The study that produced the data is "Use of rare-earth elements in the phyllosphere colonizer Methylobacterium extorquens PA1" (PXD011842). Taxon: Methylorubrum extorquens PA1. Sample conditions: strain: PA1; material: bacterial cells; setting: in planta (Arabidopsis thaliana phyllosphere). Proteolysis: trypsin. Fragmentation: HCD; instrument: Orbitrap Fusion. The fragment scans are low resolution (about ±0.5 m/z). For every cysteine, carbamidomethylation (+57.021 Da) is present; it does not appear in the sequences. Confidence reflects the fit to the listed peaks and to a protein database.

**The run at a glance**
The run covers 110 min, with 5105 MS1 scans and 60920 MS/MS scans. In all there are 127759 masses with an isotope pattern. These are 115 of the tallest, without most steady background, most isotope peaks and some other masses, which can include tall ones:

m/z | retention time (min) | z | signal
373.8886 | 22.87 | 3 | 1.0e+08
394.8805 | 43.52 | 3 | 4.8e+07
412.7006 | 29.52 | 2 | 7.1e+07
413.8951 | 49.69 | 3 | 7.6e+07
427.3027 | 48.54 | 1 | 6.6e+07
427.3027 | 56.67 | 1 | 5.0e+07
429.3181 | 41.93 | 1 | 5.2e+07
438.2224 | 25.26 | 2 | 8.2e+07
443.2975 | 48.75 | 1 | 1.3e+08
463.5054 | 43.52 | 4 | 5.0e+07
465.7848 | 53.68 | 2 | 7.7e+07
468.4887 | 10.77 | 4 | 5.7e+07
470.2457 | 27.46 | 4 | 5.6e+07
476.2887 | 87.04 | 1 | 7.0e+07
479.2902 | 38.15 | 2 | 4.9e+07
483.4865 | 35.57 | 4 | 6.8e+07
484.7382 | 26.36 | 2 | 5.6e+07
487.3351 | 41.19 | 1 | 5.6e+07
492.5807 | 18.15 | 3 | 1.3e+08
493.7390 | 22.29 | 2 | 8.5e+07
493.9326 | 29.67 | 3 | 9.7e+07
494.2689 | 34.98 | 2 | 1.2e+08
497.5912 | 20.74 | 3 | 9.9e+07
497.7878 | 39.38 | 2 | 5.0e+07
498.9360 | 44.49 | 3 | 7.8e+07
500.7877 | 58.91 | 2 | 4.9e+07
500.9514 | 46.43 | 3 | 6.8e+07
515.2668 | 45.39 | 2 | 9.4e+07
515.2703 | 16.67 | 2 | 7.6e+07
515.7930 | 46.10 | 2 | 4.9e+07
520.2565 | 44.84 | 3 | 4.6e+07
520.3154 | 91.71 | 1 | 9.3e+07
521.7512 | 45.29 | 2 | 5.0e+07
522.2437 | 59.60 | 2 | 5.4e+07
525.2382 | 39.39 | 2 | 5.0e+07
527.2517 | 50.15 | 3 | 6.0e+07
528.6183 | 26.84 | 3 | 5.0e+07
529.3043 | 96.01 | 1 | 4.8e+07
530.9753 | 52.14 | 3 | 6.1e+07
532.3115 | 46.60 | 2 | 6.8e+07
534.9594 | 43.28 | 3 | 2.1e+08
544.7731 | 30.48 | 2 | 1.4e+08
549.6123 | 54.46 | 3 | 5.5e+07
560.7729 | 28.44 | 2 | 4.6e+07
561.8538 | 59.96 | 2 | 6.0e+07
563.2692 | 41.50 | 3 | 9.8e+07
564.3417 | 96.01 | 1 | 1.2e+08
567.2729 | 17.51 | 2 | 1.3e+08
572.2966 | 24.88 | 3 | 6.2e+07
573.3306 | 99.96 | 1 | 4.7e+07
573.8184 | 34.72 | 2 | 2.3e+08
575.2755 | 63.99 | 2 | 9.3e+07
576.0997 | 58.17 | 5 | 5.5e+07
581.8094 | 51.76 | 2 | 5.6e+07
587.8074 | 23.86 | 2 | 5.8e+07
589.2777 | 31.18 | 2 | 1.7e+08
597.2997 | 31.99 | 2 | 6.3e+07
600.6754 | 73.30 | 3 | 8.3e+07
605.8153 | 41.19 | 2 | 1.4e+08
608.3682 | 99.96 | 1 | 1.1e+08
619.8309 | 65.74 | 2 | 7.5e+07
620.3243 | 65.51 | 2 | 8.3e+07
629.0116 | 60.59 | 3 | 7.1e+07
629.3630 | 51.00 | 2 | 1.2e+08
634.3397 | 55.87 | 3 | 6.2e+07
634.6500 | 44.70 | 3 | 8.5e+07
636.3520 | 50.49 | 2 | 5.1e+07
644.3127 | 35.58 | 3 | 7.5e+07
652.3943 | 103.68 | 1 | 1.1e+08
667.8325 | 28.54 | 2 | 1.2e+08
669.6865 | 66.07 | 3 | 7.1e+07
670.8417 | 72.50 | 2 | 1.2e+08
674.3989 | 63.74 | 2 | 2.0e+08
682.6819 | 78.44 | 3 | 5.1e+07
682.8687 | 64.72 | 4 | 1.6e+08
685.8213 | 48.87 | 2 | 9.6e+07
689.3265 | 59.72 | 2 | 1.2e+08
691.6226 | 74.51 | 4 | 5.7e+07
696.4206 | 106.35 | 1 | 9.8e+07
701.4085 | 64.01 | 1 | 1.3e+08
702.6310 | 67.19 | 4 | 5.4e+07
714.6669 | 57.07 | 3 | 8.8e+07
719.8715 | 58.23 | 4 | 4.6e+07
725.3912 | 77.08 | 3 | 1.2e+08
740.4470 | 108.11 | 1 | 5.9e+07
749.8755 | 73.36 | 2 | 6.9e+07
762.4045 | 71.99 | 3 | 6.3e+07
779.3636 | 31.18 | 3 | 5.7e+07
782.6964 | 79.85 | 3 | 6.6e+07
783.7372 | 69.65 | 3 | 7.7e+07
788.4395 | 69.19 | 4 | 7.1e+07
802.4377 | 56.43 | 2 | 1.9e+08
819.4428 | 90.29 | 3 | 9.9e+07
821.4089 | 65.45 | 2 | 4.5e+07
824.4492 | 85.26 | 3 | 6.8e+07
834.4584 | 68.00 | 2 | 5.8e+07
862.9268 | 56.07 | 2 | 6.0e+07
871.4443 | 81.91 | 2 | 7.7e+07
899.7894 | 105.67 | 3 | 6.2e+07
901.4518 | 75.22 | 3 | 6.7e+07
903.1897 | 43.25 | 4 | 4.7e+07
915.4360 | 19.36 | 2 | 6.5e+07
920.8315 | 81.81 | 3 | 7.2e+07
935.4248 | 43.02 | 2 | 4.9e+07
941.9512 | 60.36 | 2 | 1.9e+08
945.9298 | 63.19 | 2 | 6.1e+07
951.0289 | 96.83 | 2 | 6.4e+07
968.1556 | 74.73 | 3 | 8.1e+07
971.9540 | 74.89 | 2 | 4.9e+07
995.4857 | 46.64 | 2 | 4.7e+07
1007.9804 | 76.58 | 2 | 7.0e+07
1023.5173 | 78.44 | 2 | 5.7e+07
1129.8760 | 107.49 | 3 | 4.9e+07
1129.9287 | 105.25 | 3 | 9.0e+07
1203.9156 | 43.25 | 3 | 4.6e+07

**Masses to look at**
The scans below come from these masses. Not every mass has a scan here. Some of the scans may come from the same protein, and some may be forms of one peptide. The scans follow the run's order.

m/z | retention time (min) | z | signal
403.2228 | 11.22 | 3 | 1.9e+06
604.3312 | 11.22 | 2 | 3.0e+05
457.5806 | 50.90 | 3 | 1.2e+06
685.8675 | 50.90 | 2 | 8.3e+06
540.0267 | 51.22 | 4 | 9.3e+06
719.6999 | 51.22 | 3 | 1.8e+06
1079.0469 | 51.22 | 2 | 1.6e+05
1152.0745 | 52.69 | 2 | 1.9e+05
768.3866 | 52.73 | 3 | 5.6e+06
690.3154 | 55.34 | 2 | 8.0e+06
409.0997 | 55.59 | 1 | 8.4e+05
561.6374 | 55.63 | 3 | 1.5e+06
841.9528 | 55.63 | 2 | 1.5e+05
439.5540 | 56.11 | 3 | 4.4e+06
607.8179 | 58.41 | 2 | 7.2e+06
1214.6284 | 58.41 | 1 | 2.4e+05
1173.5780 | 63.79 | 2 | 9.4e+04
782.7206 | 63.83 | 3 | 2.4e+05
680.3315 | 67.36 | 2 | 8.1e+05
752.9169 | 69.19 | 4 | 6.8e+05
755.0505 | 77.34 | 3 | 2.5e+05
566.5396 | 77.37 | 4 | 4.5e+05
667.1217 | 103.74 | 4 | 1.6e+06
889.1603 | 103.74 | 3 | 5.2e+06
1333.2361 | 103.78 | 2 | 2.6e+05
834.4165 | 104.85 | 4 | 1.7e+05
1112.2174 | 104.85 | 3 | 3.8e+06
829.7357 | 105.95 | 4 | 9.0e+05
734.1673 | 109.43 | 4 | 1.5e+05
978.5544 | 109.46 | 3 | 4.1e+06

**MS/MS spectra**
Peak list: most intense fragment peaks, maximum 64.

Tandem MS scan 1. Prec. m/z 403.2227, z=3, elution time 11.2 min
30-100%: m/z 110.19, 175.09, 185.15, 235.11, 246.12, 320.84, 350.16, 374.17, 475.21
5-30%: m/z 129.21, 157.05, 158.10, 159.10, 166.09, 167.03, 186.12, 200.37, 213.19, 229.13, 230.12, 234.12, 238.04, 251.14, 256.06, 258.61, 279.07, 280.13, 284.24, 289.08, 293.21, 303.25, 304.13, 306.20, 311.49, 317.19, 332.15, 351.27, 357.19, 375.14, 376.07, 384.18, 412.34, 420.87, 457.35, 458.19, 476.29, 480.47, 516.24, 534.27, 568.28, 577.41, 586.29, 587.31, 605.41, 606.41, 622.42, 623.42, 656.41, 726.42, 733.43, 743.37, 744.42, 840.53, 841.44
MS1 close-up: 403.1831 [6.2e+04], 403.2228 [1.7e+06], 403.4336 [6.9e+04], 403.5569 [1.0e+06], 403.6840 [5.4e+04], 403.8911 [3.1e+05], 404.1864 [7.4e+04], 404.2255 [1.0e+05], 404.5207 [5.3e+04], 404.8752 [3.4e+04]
Best match: VIHPSAQTGAAR
Confidence in the match: near certain
Labelled peaks:
175.09 y1
246.12 y2
317.19 y3
159.10 y3^2
374.17 y4
475.21 y5
213.19 b2
350.16 b3
534.27 b5
303.25 b6^2
733.43 b7
157.05 y1-H2O
158.10 y1-NH3
229.13 y2-NH3
357.19 y4-NH3
586.29 y6-NH3
332.15 b3-H2O
516.24 b5-H2O
185.15 a2
110.19 Imm-H
351.27 b3 M+1
375.14 y4 M+1
476.29 y5 M+1

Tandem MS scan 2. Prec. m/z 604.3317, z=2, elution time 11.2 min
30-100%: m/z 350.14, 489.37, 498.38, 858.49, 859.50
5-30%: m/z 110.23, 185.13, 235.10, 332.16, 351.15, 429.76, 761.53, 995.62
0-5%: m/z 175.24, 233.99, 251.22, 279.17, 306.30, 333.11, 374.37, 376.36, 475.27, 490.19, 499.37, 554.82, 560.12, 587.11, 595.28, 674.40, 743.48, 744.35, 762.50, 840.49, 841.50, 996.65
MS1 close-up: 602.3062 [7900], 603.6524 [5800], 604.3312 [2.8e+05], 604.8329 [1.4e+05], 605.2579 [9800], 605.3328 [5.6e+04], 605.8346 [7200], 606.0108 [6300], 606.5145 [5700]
Best match: VIHPSAQTGAAR
Confidence in the match: near certain
Labelled peaks:
175.24 y1
674.40 y7
761.53 y8
858.49 y9
429.76 y9^2
995.62 y10
498.38 y10^2
350.14 b3
840.49 y9-H2O
489.37 y10-H2O^2
332.16 b3-H2O
185.13 a2
110.23 Imm-H
351.15 b3 M+1
762.50 y8 M+1
859.50 y9 M+1
996.65 y10 M+1

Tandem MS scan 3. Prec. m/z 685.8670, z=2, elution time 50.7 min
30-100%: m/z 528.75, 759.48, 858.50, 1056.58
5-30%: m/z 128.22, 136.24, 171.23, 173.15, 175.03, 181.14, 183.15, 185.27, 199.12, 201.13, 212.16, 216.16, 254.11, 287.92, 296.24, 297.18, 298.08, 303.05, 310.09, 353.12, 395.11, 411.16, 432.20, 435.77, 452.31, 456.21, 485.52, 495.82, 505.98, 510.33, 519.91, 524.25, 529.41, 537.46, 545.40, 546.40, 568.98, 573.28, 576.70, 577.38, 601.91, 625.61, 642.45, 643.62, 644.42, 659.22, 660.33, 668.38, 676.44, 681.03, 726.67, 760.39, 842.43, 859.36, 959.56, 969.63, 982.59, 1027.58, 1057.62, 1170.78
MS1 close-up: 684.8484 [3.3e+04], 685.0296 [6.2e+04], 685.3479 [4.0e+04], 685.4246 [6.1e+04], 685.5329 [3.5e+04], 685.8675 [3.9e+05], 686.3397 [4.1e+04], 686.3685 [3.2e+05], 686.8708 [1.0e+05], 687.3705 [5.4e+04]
Best match: VTNPTVDVLEQR
Confidence in the match: near certain
Labelled peaks:
175.03 y1
303.05 y2
432.20 y3
545.40 y4
644.42 y5
759.48 y6
858.50 y7
959.56 y8
1056.58 y9
528.75 y9^2
1170.78 y10
201.13 b2
183.15 b2-H2O
297.18 b3-H2O
395.11 b4-NH3
173.15 a2
546.40 y4 M+1
760.39 y6 M+1
859.36 y7 M+1
1057.62 y9 M+1

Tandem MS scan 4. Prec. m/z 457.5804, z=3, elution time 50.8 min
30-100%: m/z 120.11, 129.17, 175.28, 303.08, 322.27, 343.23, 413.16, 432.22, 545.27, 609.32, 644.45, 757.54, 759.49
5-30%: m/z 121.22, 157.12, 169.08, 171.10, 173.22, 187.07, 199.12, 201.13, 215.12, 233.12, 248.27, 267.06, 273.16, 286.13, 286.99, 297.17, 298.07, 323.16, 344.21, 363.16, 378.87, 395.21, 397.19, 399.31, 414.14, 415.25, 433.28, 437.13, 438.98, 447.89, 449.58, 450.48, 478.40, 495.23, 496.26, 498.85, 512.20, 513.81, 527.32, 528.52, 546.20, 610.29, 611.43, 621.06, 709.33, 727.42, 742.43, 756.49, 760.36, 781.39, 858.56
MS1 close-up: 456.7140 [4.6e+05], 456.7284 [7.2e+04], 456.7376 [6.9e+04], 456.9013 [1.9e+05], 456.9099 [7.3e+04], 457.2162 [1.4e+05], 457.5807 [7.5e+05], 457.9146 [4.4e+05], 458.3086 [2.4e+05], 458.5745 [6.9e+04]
Same neutral mass as scan 3, at another charge and at about the same time. Shared peaks include scan 3's b2, y1, y2, y3, y4, y5, y6 and y7.
Best match: VTNPTVDVLEQR
Confidence in the match: near certain
Labelled peaks:
175.28 y1
303.08 y2
432.22 y3
545.27 y4
644.45 y5
759.49 y6
858.56 y7
201.13 b2
727.42 b7
157.12 y1-H2O
286.13 y2-NH3
415.25 y3-NH3
527.32 y4-H2O
297.17 b3-H2O
395.21 b4-NH3
495.23 b5-H2O
173.22 a2
433.28 y3 M+1
546.20 y4 M+1
760.36 y6 M+1

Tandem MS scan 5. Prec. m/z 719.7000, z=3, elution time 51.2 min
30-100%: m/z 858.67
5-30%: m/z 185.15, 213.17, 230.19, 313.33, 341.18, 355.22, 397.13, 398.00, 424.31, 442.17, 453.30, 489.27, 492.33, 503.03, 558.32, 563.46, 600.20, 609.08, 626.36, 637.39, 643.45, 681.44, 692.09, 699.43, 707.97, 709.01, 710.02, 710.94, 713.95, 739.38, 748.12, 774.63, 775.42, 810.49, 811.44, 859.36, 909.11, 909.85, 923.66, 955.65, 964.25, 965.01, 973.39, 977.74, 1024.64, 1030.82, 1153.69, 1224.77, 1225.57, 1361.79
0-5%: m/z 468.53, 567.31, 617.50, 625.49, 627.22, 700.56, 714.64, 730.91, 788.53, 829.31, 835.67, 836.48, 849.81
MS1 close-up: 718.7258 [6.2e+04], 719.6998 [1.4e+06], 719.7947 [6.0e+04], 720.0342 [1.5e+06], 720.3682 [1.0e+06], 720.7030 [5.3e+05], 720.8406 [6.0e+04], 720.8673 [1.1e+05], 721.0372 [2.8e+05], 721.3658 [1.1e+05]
Best match: PDQTPASVHAETLALHAGWR
Confidence in the match: near certain
Labelled peaks:
489.27 y4
626.36 y5
739.38 y6
810.49 y7
923.66 y8
1024.64 y9
1153.69 y10
1224.77 y11
1361.79 y12
681.44 y12^2
730.91 y13^2
774.63 y14^2
858.67 y16^2
909.11 y17^2
973.39 y18^2
1030.82 y19^2
213.17 b2
341.18 b3
442.17 b4
503.03 b10^2
567.31 b11^2
710.02 b14^2
964.25 y18-H2O^2
424.31 b4-H2O
558.32 b11-H2O^2
185.15 a2
713.95 precursor-H2O^3
627.22 y5 M+1
811.44 y7 M+1
1225.57 y11 M+1

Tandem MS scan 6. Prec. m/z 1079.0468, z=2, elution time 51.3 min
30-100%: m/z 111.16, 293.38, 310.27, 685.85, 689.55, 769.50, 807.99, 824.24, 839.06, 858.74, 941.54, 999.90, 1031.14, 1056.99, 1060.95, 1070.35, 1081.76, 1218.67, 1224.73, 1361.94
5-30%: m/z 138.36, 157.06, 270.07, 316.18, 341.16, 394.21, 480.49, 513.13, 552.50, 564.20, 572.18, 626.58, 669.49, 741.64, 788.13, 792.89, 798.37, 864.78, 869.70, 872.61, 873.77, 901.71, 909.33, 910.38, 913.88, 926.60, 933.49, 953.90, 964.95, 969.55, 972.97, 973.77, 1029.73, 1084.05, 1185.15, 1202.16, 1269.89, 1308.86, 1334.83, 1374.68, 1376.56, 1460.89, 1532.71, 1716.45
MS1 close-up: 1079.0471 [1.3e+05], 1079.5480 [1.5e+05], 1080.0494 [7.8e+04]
The same neutral mass as scan 5, in a different charge state and at about the same time. Recurring here: scan 5's b3, y11, y12, y16^2, y17^2 and y18^2.
Best match: PDQTPASVHAETLALHAGWR
Confidence in the match: very likely
Labelled peaks:
1224.73 y11
1361.94 y12
1460.89 y13
858.74 y16^2
909.33 y17^2
972.97 y18^2
341.16 b3
933.49 b9
157.06 y1-H2O
1070.35 precursor-H2O^2

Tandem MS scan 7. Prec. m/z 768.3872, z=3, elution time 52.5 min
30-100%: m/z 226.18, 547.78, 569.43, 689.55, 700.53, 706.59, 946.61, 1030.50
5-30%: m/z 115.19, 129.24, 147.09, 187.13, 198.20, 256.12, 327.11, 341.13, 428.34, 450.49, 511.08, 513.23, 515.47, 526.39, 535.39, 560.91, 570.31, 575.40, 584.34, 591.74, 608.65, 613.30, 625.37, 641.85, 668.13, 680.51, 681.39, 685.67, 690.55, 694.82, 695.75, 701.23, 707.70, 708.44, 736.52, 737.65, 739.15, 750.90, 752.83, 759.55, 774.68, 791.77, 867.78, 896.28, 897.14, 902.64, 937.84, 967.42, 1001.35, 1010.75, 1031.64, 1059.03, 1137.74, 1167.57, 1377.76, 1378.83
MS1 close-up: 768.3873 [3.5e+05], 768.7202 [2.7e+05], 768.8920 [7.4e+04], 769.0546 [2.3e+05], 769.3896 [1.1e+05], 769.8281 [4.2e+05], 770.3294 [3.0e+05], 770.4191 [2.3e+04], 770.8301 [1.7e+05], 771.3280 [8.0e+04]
Best match: ADPQTGSVAVPIHQTTSYQFR
Confidence in the match: near certain
Labelled peaks:
450.49 y3
613.30 y4
700.53 y5
902.64 y7
1030.50 y8
1167.57 y9
584.34 y9^2
1377.76 y11
689.55 y11^2
739.15 y12^2
774.68 y13^2
867.78 y15^2
896.28 y16^2
946.61 y17^2
1010.75 y18^2
1059.03 y19^2
706.59 y19^3
187.13 b2
513.23 b5
680.51 y11-H2O^2
937.84 y17-H2O^2
256.12 a3
1031.64 y8 M+1
1378.83 y11 M+1

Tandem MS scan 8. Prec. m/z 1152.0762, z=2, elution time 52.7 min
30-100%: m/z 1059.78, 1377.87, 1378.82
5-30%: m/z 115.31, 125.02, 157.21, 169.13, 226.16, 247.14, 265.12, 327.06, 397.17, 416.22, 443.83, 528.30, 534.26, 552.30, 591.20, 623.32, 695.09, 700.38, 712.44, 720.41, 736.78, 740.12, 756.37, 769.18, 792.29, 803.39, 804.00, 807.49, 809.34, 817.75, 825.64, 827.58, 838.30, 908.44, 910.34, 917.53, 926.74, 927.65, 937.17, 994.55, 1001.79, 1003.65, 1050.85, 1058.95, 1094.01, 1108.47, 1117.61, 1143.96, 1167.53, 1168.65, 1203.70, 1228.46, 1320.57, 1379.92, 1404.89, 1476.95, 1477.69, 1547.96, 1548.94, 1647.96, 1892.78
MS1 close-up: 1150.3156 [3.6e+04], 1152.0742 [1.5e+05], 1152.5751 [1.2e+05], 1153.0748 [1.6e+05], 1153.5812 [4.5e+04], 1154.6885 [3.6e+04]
Same neutral mass as scan 7, at another charge and at about the same time. Recurring here: scan 7's y5, y9 and y11.
Best match: ADPQTGSVAVPIHQTTSYQFR
Confidence in the match: very likely
Labelled peaks:
700.38 y5
1167.53 y9
1377.87 y11
1476.95 y12
1547.96 y13
756.37 b8
827.58 b9
926.74 b10
927.65 b18^2
157.21 y1-H2O
1001.79 y18-H2O^2
169.13 b2-H2O
552.30 b6-H2O
1168.65 y9 M+1

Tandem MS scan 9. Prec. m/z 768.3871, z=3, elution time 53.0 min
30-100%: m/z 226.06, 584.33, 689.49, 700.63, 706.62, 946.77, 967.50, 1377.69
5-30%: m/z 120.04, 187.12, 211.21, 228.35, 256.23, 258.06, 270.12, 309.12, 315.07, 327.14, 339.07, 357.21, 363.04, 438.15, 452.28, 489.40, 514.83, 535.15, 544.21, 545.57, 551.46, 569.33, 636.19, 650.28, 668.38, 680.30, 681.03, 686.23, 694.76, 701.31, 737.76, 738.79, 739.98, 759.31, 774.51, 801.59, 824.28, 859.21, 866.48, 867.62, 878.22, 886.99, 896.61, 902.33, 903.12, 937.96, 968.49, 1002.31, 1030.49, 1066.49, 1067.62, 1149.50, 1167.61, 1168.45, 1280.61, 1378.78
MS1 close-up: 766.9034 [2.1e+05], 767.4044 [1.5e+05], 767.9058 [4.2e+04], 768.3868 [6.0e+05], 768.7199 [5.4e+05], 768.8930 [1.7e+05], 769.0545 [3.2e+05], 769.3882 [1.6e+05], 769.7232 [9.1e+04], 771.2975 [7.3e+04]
Same precursor as scan 7 and at about the same time. Shared peaks include that scan's y8, y9, y9^2, y11, y11^2, y13^2, y17^2 and y19^3.
Best match: ADPQTGSVAVPIHQTTSYQFR
Confidence in the match: near certain
Labelled peaks:
226.06 y3^2
700.63 y5
801.59 y6
902.33 y7
1030.49 y8
1167.61 y9
584.33 y9^2
1280.61 y10
1377.69 y11
689.49 y11^2
774.51 y13^2
824.28 y14^2
946.77 y17^2
706.62 y19^3
187.12 b2
701.31 b14^2
1149.50 y9-H2O
256.23 a3
120.04 Imm-F
1168.45 y9 M+1
1378.78 y11 M+1

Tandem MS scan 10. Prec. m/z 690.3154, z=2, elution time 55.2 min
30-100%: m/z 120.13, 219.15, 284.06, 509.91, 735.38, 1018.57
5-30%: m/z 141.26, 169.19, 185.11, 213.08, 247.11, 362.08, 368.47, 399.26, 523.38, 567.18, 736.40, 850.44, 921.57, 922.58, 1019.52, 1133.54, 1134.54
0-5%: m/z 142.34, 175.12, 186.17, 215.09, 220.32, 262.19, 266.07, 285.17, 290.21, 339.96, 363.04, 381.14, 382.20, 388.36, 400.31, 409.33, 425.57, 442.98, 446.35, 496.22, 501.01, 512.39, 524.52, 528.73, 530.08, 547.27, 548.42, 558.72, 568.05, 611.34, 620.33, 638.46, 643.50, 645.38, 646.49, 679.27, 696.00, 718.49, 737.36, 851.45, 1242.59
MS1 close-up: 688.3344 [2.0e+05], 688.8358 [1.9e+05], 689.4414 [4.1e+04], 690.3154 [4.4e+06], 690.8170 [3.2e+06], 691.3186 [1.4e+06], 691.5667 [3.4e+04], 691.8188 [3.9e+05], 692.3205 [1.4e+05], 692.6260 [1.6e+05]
Best match: FVDPADPDNFSR
Confidence in the match: near certain
Labelled peaks:
175.12 y1
262.19 y2
409.33 y3
523.38 y4
638.46 y5
735.38 y6
368.47 y6^2
850.44 y7
921.57 y8
1018.57 y9
509.91 y9^2
1133.54 y10
247.11 b2
362.08 b3
645.38 b6
718.49 y6-NH3
512.39 b5-H2O
219.15 a2
363.04 b3 M+1
524.52 y4 M+1
736.40 y6 M+1
851.45 y7 M+1
922.58 y8 M+1
1019.52 y9 M+1
1134.54 y10 M+1

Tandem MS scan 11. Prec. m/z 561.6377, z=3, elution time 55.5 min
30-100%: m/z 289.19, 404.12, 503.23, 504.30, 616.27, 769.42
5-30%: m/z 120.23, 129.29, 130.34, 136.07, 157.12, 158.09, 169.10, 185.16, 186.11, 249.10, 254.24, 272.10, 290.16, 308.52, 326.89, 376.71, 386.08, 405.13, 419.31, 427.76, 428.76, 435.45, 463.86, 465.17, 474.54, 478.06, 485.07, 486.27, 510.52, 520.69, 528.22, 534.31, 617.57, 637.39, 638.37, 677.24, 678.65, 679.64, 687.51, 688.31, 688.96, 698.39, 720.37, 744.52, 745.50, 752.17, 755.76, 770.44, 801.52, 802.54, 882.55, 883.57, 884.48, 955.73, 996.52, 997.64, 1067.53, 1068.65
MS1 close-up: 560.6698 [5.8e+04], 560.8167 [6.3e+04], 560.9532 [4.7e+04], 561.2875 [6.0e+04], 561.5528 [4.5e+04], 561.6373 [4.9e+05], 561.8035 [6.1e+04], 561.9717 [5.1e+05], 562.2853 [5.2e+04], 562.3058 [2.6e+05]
Best match: YLGGHGIAIGGAIVDGGR
Confidence in the match: near certain
Labelled peaks:
289.19 y3
404.12 y4
503.23 y5
616.27 y6
687.51 y7
744.52 y8
801.52 y9
528.22 b5
698.39 b7
769.42 b8
882.55 b9
996.52 b11
1067.53 b12
534.31 b12^2
157.12 y1-H2O
272.10 y3-NH3
386.08 y4-H2O
688.96 b15-H2O^2
249.10 a2
136.07 Imm-Y
745.50 y8 M+1
770.44 b8 M+1
802.54 y9 M+1

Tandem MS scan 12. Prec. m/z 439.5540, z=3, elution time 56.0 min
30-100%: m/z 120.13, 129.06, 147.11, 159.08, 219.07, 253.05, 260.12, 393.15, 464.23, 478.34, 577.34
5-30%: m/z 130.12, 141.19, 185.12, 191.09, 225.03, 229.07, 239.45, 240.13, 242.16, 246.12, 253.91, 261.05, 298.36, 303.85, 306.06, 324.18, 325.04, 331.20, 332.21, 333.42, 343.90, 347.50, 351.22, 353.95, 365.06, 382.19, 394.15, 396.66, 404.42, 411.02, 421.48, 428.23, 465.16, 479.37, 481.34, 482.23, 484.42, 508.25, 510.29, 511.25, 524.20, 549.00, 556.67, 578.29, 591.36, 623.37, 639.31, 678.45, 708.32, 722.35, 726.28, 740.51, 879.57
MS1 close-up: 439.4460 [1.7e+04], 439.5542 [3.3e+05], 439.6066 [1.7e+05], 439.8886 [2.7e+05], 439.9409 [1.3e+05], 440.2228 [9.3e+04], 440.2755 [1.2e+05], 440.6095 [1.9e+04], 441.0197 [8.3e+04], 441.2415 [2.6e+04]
Best match: DADHAESLFALK
Confidence in the match: near certain
Labelled peaks:
147.11 y1
260.12 y2
331.20 y3
478.34 y4
591.36 y5
678.45 y6
404.42 y7^2
508.25 y9^2
510.29 b5
639.31 b6
726.28 b7
129.06 y1-H2O
242.16 y2-H2O
159.08 a2
482.23 a5
120.13 Imm-F
479.37 y4 M+1
511.25 b5 M+1

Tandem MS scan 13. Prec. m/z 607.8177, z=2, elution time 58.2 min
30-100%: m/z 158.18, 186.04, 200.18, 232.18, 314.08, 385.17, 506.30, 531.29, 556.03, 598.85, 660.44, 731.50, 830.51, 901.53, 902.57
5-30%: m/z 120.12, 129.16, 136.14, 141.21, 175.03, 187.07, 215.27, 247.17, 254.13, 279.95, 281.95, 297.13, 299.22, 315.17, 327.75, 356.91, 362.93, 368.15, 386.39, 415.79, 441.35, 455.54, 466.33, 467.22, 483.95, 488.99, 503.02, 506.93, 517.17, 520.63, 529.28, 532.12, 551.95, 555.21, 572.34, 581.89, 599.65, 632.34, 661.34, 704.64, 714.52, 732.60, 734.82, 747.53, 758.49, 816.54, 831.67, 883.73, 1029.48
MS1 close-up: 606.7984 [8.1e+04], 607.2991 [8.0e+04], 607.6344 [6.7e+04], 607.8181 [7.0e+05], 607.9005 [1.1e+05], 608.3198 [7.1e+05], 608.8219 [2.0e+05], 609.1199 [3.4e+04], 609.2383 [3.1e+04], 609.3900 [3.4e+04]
Best match: NAQAVAEWLGR
Confidence in the match: near certain
Labelled peaks:
175.03 y1
232.18 y2
531.29 y4
660.44 y5
731.50 y6
830.51 y7
415.79 y7^2
901.53 y8
1029.48 y9
186.04 b2
314.08 b3
385.17 b4
555.21 b6
297.13 b3-NH3
368.15 b4-NH3
466.33 b5-H2O
467.22 b5-NH3
158.18 a2
598.85 precursor-H2O^2
532.12 y4 M+1
661.34 y5 M+1
732.60 y6 M+1
831.67 y7 M+1
902.57 y8 M+1

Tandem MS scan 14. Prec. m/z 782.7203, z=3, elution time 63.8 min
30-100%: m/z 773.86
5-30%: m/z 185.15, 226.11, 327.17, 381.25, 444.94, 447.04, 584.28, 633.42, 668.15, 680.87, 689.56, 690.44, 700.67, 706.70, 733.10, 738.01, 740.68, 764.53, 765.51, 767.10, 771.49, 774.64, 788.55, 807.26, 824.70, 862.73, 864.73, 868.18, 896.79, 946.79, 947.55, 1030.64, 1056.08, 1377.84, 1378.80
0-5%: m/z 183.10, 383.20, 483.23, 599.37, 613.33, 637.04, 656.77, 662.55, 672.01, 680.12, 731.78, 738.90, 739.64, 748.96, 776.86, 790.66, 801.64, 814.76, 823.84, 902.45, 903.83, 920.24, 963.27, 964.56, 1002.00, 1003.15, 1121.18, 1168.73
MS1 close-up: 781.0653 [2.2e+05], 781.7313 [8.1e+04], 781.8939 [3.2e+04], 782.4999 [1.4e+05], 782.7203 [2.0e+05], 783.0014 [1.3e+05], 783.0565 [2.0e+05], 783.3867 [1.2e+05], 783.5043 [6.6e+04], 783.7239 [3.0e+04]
Against scan 7, this peptide measures about 43.00 Da heavier. The peaks in common include that scan's y7, y8, y9^2, y11, y11^2, y17^2 and y19^3.
Best match: (+43.01)-ADPQTGSVAVPIHQTTSYQFR
Confidence in the match: very likely
Labelled peaks:
226.11 y3^2
801.64 y6
902.45 y7
1030.64 y8
584.28 y9^2
1377.84 y11
689.56 y11^2
946.79 y17^2
706.70 y19^3
327.17 b3
773.86 b15^2
764.53 b15-H2O^2
1378.80 y11 M+1

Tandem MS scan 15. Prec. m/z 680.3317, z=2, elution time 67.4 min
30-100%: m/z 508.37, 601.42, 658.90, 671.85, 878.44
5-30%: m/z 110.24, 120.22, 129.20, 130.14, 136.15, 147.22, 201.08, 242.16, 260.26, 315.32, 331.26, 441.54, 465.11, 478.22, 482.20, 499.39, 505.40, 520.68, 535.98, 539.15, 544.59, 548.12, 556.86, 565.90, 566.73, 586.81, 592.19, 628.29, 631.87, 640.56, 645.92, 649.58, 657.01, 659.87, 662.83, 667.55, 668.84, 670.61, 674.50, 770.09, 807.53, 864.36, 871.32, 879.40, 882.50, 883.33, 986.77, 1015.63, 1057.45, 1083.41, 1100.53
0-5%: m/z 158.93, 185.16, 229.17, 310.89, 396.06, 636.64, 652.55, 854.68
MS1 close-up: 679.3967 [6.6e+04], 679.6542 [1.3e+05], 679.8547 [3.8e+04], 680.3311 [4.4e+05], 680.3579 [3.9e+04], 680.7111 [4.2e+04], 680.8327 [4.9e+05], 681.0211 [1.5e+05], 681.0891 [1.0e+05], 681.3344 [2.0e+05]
Relative to scan 12, the neutral mass is about 43.01 Da heavier. Recurring here: that scan's y1, y2, y3, y4 and y9^2.
Best match: (+43.01)-DADHAESLFALK
Confidence in the match: likely
Labelled peaks:
147.22 y1
260.26 y2
331.26 y3
478.22 y4
807.53 y7
878.44 y8
1015.63 y9
508.37 y9^2
565.90 y10^2
601.42 y11^2
482.20 b4
882.50 b8
1100.53 b10
129.20 y1-H2O
242.16 y2-H2O
499.39 y9-H2O^2
556.86 y10-H2O^2
864.36 b8-H2O
110.24 Imm-H
120.22 Imm-F
879.40 y8 M+1
883.33 b8 M+1

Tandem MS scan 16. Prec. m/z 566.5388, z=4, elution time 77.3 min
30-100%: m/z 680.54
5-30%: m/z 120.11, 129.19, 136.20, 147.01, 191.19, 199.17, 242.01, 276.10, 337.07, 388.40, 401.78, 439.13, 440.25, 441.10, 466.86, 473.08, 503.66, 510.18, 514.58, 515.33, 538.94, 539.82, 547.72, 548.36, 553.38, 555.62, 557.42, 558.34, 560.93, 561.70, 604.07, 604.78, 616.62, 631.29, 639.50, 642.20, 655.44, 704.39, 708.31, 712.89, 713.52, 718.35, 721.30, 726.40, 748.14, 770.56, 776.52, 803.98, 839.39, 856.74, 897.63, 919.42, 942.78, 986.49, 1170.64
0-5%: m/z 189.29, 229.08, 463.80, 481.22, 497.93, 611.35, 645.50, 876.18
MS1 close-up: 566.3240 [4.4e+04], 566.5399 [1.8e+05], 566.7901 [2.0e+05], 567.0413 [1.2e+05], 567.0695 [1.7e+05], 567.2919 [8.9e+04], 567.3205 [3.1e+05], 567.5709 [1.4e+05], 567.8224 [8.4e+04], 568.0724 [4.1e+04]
Best match: DADHAESLFALKELGNIYTR
Confidence in the match: near certain
Labelled peaks:
276.10 y2
547.72 y9^2
604.07 y10^2
639.50 y11^2
712.89 y12^2
510.18 b5
726.40 b7
839.39 b8
986.49 b9
1170.64 b11
856.74 b16^2
708.31 b7-H2O
439.13 b4 or y3
704.39 y12-NH3^2 or y12-H2O^2
120.11 Imm-F
136.20 Imm-Y

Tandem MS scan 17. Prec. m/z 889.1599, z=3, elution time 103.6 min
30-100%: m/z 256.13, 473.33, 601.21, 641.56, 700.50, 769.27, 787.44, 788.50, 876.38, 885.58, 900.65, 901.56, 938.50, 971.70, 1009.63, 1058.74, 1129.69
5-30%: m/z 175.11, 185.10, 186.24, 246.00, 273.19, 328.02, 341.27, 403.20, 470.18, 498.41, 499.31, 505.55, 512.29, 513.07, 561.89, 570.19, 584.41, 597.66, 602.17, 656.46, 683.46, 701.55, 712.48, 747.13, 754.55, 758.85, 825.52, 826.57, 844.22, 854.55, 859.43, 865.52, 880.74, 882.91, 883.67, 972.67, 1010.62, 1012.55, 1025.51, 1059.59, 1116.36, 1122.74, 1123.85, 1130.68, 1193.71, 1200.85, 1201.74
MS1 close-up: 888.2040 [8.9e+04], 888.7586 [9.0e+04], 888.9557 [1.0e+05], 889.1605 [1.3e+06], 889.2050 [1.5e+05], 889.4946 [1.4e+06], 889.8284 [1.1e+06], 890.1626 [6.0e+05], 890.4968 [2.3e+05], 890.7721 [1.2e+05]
Best match: LAALEGGAAALALASGQAASALSVQNLAR
Confidence in the match: near certain
Labelled peaks:
175.11 y1
246.00 y2
473.33 y4
601.21 y5
700.50 y6
787.44 y7
900.65 y8
971.70 y9
1058.74 y10
1129.69 y11
1200.85 y12
185.10 b2
256.13 b3
498.41 b5
683.46 b8
754.55 b9
825.52 b10
938.50 b11
1009.63 b12
1122.74 b13
1193.71 b14
597.66 b14^2
769.27 b18^2
1201.74 b27-H2O^2
341.27 y3-H2O or a4
584.41 y5-NH3 or a7
602.17 y5 M+1
788.50 y7 M+1
826.57 b10 M+1
901.56 y8 M+1
972.67 y9 M+1
1059.59 y10 M+1
1130.68 y11 M+1

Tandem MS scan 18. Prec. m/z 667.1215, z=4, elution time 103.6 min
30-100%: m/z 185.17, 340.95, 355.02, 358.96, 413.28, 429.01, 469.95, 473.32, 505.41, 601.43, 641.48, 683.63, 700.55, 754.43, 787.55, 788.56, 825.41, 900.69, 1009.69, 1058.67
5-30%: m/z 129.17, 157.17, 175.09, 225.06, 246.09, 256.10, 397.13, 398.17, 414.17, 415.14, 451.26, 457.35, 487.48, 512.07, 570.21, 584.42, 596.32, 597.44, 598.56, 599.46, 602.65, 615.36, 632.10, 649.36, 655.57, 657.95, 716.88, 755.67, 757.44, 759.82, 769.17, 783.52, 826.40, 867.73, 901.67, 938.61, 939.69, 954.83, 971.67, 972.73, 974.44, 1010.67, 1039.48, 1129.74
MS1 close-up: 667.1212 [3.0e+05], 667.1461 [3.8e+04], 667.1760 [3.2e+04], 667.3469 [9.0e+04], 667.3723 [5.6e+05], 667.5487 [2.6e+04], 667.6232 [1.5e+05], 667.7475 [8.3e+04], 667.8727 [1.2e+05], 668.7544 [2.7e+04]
The same neutral mass as scan 17, at another charge and at about the same time. The peaks in common include scan 17's y4, y5, y6, y7, y8, y9, y10 and y11.
Best match: LAALEGGAAALALASGQAASALSVQNLAR
Confidence in the match: near certain
Labelled peaks:
175.09 y1
246.09 y2
473.32 y4
601.43 y5
700.55 y6
787.55 y7
900.69 y8
971.67 y9
1058.67 y10
1129.74 y11
185.17 b2
256.10 b3
683.63 b8
754.43 b9
825.41 b10
938.61 b11
1009.69 b12
597.44 b14^2
769.17 b18^2
632.10 b15-H2O^2
157.17 a2 or y1-H2O
584.42 y5-NH3 or a7
788.56 y7 M+1
826.40 b10 M+1
901.67 y8 M+1
1010.67 b12 M+1

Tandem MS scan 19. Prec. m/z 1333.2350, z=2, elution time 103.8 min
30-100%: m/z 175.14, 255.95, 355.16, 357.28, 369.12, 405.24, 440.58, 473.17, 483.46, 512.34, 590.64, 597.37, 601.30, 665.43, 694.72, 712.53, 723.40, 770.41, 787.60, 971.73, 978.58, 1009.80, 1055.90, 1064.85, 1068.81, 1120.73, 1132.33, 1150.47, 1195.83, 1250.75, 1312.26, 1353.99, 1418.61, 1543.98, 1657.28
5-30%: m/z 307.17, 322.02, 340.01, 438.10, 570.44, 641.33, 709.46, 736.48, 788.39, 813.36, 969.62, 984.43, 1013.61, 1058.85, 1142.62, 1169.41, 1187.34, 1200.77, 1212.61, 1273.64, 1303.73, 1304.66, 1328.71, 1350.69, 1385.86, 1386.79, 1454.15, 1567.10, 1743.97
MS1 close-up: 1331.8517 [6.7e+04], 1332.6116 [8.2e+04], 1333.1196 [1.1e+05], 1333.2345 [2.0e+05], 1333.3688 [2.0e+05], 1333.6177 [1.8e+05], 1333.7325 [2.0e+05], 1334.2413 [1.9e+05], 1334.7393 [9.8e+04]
Same neutral mass as scan 18, in a different charge state and at about the same time. Shared peaks include that scan's b12, y1, y4, y5, y7, y9 and y10.
Best match: LAALEGGAAALALASGQAASALSVQNLAR
Confidence in the match: near certain
Labelled peaks:
175.14 y1
473.17 y4
601.30 y5
787.60 y7
971.73 y9
1058.85 y10
1200.77 y12
1328.71 y13
1385.86 y14
1543.98 y16
1657.28 y17
1009.80 b12
665.43 b8-H2O
736.48 b9-H2O
1386.79 y14 M+1

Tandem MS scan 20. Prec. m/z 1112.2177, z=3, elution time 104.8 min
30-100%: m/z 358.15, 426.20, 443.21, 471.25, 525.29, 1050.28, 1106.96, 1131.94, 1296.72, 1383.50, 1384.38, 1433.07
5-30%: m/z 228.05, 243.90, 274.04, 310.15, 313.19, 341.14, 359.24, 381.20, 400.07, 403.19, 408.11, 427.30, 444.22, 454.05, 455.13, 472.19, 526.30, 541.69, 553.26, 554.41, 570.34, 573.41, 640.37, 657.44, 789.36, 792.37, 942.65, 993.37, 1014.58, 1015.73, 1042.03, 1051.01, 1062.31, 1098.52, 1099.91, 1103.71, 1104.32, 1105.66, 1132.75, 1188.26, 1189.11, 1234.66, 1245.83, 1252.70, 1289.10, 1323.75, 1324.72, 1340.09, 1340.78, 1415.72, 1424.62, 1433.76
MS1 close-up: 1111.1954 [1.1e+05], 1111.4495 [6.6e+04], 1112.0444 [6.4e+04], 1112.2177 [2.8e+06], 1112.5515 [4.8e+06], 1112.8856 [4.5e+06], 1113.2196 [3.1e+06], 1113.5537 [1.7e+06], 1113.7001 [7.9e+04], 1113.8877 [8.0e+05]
Best match: AGDNIVSSTDLYGGTWNLFAHTLAEQGIEVR
Confidence in the match: near certain
Labelled peaks:
403.19 y3
573.41 y5
1014.58 y9
1252.70 y11
1323.75 y12
942.65 y16^2
1050.28 y19^2
1131.94 y20^2
1188.26 y21^2
1245.83 y22^2
1340.09 y24^2
1383.50 y25^2
1433.07 y26^2
358.15 b4
471.25 b5
570.34 b6
657.44 b7
1042.03 b20^2
1098.52 y10-NH3
1234.66 y11-H2O
341.14 b4-NH3
553.26 b6-NH3
640.37 b7-NH3
443.21 a5
993.37 y17^2 or y27^3
359.24 b4 M+1
472.19 b5 M+1
554.41 b6-NH3 M+1
1015.73 y9 M+1
1324.72 y12 M+1

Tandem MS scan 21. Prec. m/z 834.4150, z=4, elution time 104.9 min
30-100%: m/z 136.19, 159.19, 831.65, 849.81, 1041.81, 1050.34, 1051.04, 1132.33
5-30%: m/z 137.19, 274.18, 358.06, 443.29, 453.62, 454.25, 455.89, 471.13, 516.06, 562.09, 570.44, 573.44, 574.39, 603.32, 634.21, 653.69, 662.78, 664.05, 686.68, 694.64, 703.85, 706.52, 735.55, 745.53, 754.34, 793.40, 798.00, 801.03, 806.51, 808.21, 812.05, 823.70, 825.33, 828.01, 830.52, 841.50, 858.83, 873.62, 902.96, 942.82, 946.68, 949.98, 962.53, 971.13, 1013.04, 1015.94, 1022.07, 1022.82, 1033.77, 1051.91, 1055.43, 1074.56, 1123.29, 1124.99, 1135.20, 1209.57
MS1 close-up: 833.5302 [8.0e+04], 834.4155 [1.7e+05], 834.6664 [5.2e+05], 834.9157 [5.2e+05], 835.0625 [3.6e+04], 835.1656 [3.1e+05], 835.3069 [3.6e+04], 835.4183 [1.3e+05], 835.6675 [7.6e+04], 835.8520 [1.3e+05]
The same neutral mass as scan 20, at another charge and at about the same time. Recurring here: scan 20's b4, b5, b20^2, y5, y16^2 and y19^2.
Best match: AGDNIVSSTDLYGGTWNLFAHTLAEQGIEVR
Confidence in the match: very likely
Labelled peaks:
274.18 y2
516.06 y4
573.44 y5
849.81 y15^2
942.82 y16^2
1050.34 y19^2
358.06 b4
471.13 b5
1041.81 b20^2
1055.43 b11-H2O
136.19 Imm-Y
159.19 Imm-W

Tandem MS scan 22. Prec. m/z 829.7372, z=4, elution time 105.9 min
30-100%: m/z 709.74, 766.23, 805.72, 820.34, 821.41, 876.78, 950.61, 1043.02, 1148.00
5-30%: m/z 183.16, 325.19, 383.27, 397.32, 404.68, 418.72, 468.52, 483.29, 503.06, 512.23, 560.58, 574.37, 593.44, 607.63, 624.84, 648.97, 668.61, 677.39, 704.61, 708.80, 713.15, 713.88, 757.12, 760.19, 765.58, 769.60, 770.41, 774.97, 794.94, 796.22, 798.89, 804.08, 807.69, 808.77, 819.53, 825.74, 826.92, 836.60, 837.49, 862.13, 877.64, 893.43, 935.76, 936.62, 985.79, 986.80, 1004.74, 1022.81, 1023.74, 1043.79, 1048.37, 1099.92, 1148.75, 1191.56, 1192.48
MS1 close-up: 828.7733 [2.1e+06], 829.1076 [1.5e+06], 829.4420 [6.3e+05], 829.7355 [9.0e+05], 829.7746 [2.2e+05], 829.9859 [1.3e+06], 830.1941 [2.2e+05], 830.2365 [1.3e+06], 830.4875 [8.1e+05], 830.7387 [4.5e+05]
Best match: LLRDLGPAVSPLNAFLTLQGIETLPLRIER
Confidence in the match: near certain
Labelled peaks:
648.97 y11^2
713.15 y12^2
769.60 y13^2
820.34 y14^2
876.78 y15^2
985.79 y17^2
1043.02 y18^2
1148.00 y20^2
1191.56 y21^2
668.61 b6
836.60 b8
935.76 b9
468.52 b9^2
1022.81 b10
512.23 b10^2
560.58 b11^2
709.74 b14^2
593.44 b5-H2O
819.53 b8-NH3
1004.74 b10-H2O
383.27 b3 or b7^2
837.49 b8 M+1
1023.74 b10 M+1

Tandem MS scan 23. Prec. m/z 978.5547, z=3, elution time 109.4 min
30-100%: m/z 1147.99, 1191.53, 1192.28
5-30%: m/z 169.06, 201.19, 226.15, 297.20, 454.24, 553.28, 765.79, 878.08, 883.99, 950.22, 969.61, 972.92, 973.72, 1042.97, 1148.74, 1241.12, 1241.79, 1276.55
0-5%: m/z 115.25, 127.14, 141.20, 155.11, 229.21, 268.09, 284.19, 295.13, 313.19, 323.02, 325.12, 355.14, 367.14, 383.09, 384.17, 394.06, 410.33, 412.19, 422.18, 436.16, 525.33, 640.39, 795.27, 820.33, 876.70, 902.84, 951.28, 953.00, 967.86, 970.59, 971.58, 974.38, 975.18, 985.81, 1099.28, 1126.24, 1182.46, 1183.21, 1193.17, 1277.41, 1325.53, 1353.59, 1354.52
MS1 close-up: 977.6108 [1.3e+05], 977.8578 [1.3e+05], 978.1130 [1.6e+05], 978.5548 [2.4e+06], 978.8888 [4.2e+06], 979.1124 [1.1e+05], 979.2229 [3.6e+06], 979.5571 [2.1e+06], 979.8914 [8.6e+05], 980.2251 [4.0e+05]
Relative to scan 22, this peptide measures about 382.28 Da lighter. The peaks in common include scan 22's y15^2, y17^2, y18^2, y20^2 and y21^2. Moved by the same mass: scan 22's b8 to 454.24 (b5 here), b9 to 553.28 (b6 here), b10 to 640.39 (b7 here).
Best match: DLGPAVSPLNAFLTLQGIETLPLRIER
Confidence in the match: very likely
Labelled peaks:
876.70 y15^2
950.22 y16^2
985.81 y17^2
1042.97 y18^2
1099.28 y19^2
1147.99 y20^2
1191.53 y21^2
1241.12 y22^2
883.99 y24^3
229.21 b2
383.09 b4
454.24 b5
553.28 b6
640.39 b7
268.09 b3-H2O
436.16 b5-H2O
201.19 a2

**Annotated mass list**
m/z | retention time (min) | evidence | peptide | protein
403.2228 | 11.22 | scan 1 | VIHPSAQTGAAR | O-acetylhomoserine/O-acetylserine sulfhydrylase (B7KWB7)
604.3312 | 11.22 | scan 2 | VIHPSAQTGAAR | O-acetylhomoserine/O-acetylserine sulfhydrylase (B7KWB7)
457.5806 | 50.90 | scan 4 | VTNPTVDVLEQR | O-acetylhomoserine/O-acetylserine sulfhydrylase (B7KWB7)
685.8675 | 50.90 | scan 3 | VTNPTVDVLEQR | O-acetylhomoserine/O-acetylserine sulfhydrylase (B7KWB7)
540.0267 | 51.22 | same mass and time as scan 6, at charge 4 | PDQTPASVHAETLALHAGWR | O-acetylhomoserine/O-acetylserine sulfhydrylase (B7KWB7)
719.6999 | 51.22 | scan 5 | PDQTPASVHAETLALHAGWR | O-acetylhomoserine/O-acetylserine sulfhydrylase (B7KWB7)
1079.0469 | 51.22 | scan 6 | PDQTPASVHAETLALHAGWR | O-acetylhomoserine/O-acetylserine sulfhydrylase (B7KWB7)
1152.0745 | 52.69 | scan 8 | ADPQTGSVAVPIHQTTSYQFR | O-acetylhomoserine/O-acetylserine sulfhydrylase (B7KWB7)
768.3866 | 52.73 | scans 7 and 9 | ADPQTGSVAVPIHQTTSYQFR | O-acetylhomoserine/O-acetylserine sulfhydrylase (B7KWB7)
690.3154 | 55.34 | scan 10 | FVDPADPDNFSR | O-acetylhomoserine/O-acetylserine sulfhydrylase (B7KWB7)
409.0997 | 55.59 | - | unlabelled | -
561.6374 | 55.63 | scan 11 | YLGGHGIAIGGAIVDGGR | O-acetylhomoserine/O-acetylserine sulfhydrylase (B7KWB7)
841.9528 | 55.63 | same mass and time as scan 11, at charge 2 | YLGGHGIAIGGAIVDGGR | O-acetylhomoserine/O-acetylserine sulfhydrylase (B7KWB7)
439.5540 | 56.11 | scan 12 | DADHAESLFALK | O-acetylhomoserine/O-acetylserine sulfhydrylase (B7KWB7)
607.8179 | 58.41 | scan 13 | NAQAVAEWLGR | a variant or close relative of O-acetylhomoserine/O-acetylserine sulfhydrylase (B7KWB7)
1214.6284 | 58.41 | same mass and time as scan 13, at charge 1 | NAQAVAEWLGR | a variant or close relative of O-acetylhomoserine/O-acetylserine sulfhydrylase (B7KWB7)
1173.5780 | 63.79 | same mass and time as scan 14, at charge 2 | (+43.01)-ADPQTGSVAVPIHQTTSYQFR | O-acetylhomoserine/O-acetylserine sulfhydrylase (B7KWB7)
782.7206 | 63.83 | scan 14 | (+43.01)-ADPQTGSVAVPIHQTTSYQFR | O-acetylhomoserine/O-acetylserine sulfhydrylase (B7KWB7)
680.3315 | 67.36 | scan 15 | (+43.01)-DADHAESLFALK (uncertain) | O-acetylhomoserine/O-acetylserine sulfhydrylase (B7KWB7), if the peptide is right
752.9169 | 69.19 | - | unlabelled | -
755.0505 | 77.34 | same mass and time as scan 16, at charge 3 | DADHAESLFALKELGNIYTR | O-acetylhomoserine/O-acetylserine sulfhydrylase (B7KWB7)
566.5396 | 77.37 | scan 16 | DADHAESLFALKELGNIYTR | O-acetylhomoserine/O-acetylserine sulfhydrylase (B7KWB7)
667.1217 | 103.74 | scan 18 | LAALEGGAAALALASGQAASALSVQNLAR | O-acetylhomoserine/O-acetylserine sulfhydrylase (B7KWB7)
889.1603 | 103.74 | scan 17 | LAALEGGAAALALASGQAASALSVQNLAR | O-acetylhomoserine/O-acetylserine sulfhydrylase (B7KWB7)
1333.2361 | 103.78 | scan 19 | LAALEGGAAALALASGQAASALSVQNLAR | O-acetylhomoserine/O-acetylserine sulfhydrylase (B7KWB7)
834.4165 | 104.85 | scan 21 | AGDNIVSSTDLYGGTWNLFAHTLAEQGIEVR | O-acetylhomoserine/O-acetylserine sulfhydrylase (B7KWB7)
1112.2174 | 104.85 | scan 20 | AGDNIVSSTDLYGGTWNLFAHTLAEQGIEVR | O-acetylhomoserine/O-acetylserine sulfhydrylase (B7KWB7)
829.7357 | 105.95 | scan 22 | LLRDLGPAVSPLNAFLTLQGIETLPLRIER | O-acetylhomoserine/O-acetylserine sulfhydrylase (B7KWB7)
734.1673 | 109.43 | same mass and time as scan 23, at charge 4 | DLGPAVSPLNAFLTLQGIETLPLRIER | O-acetylhomoserine/O-acetylserine sulfhydrylase (B7KWB7)
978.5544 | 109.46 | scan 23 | DLGPAVSPLNAFLTLQGIETLPLRIER | O-acetylhomoserine/O-acetylserine sulfhydrylase (B7KWB7)

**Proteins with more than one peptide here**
- Scans 1, 2, 3, 4, 5, 6, 7, 8, 9, 10, 11, 12, 13, 14, 16, 17, 18, 19, 20, 21, 22 and 23: 13 peptides of O-acetylhomoserine/O-acetylserine sulfhydrylase (Mchl_3654, B7KWB7, Methylorubrum extorquens) or of its close relatives. Scan 15 may belong here too.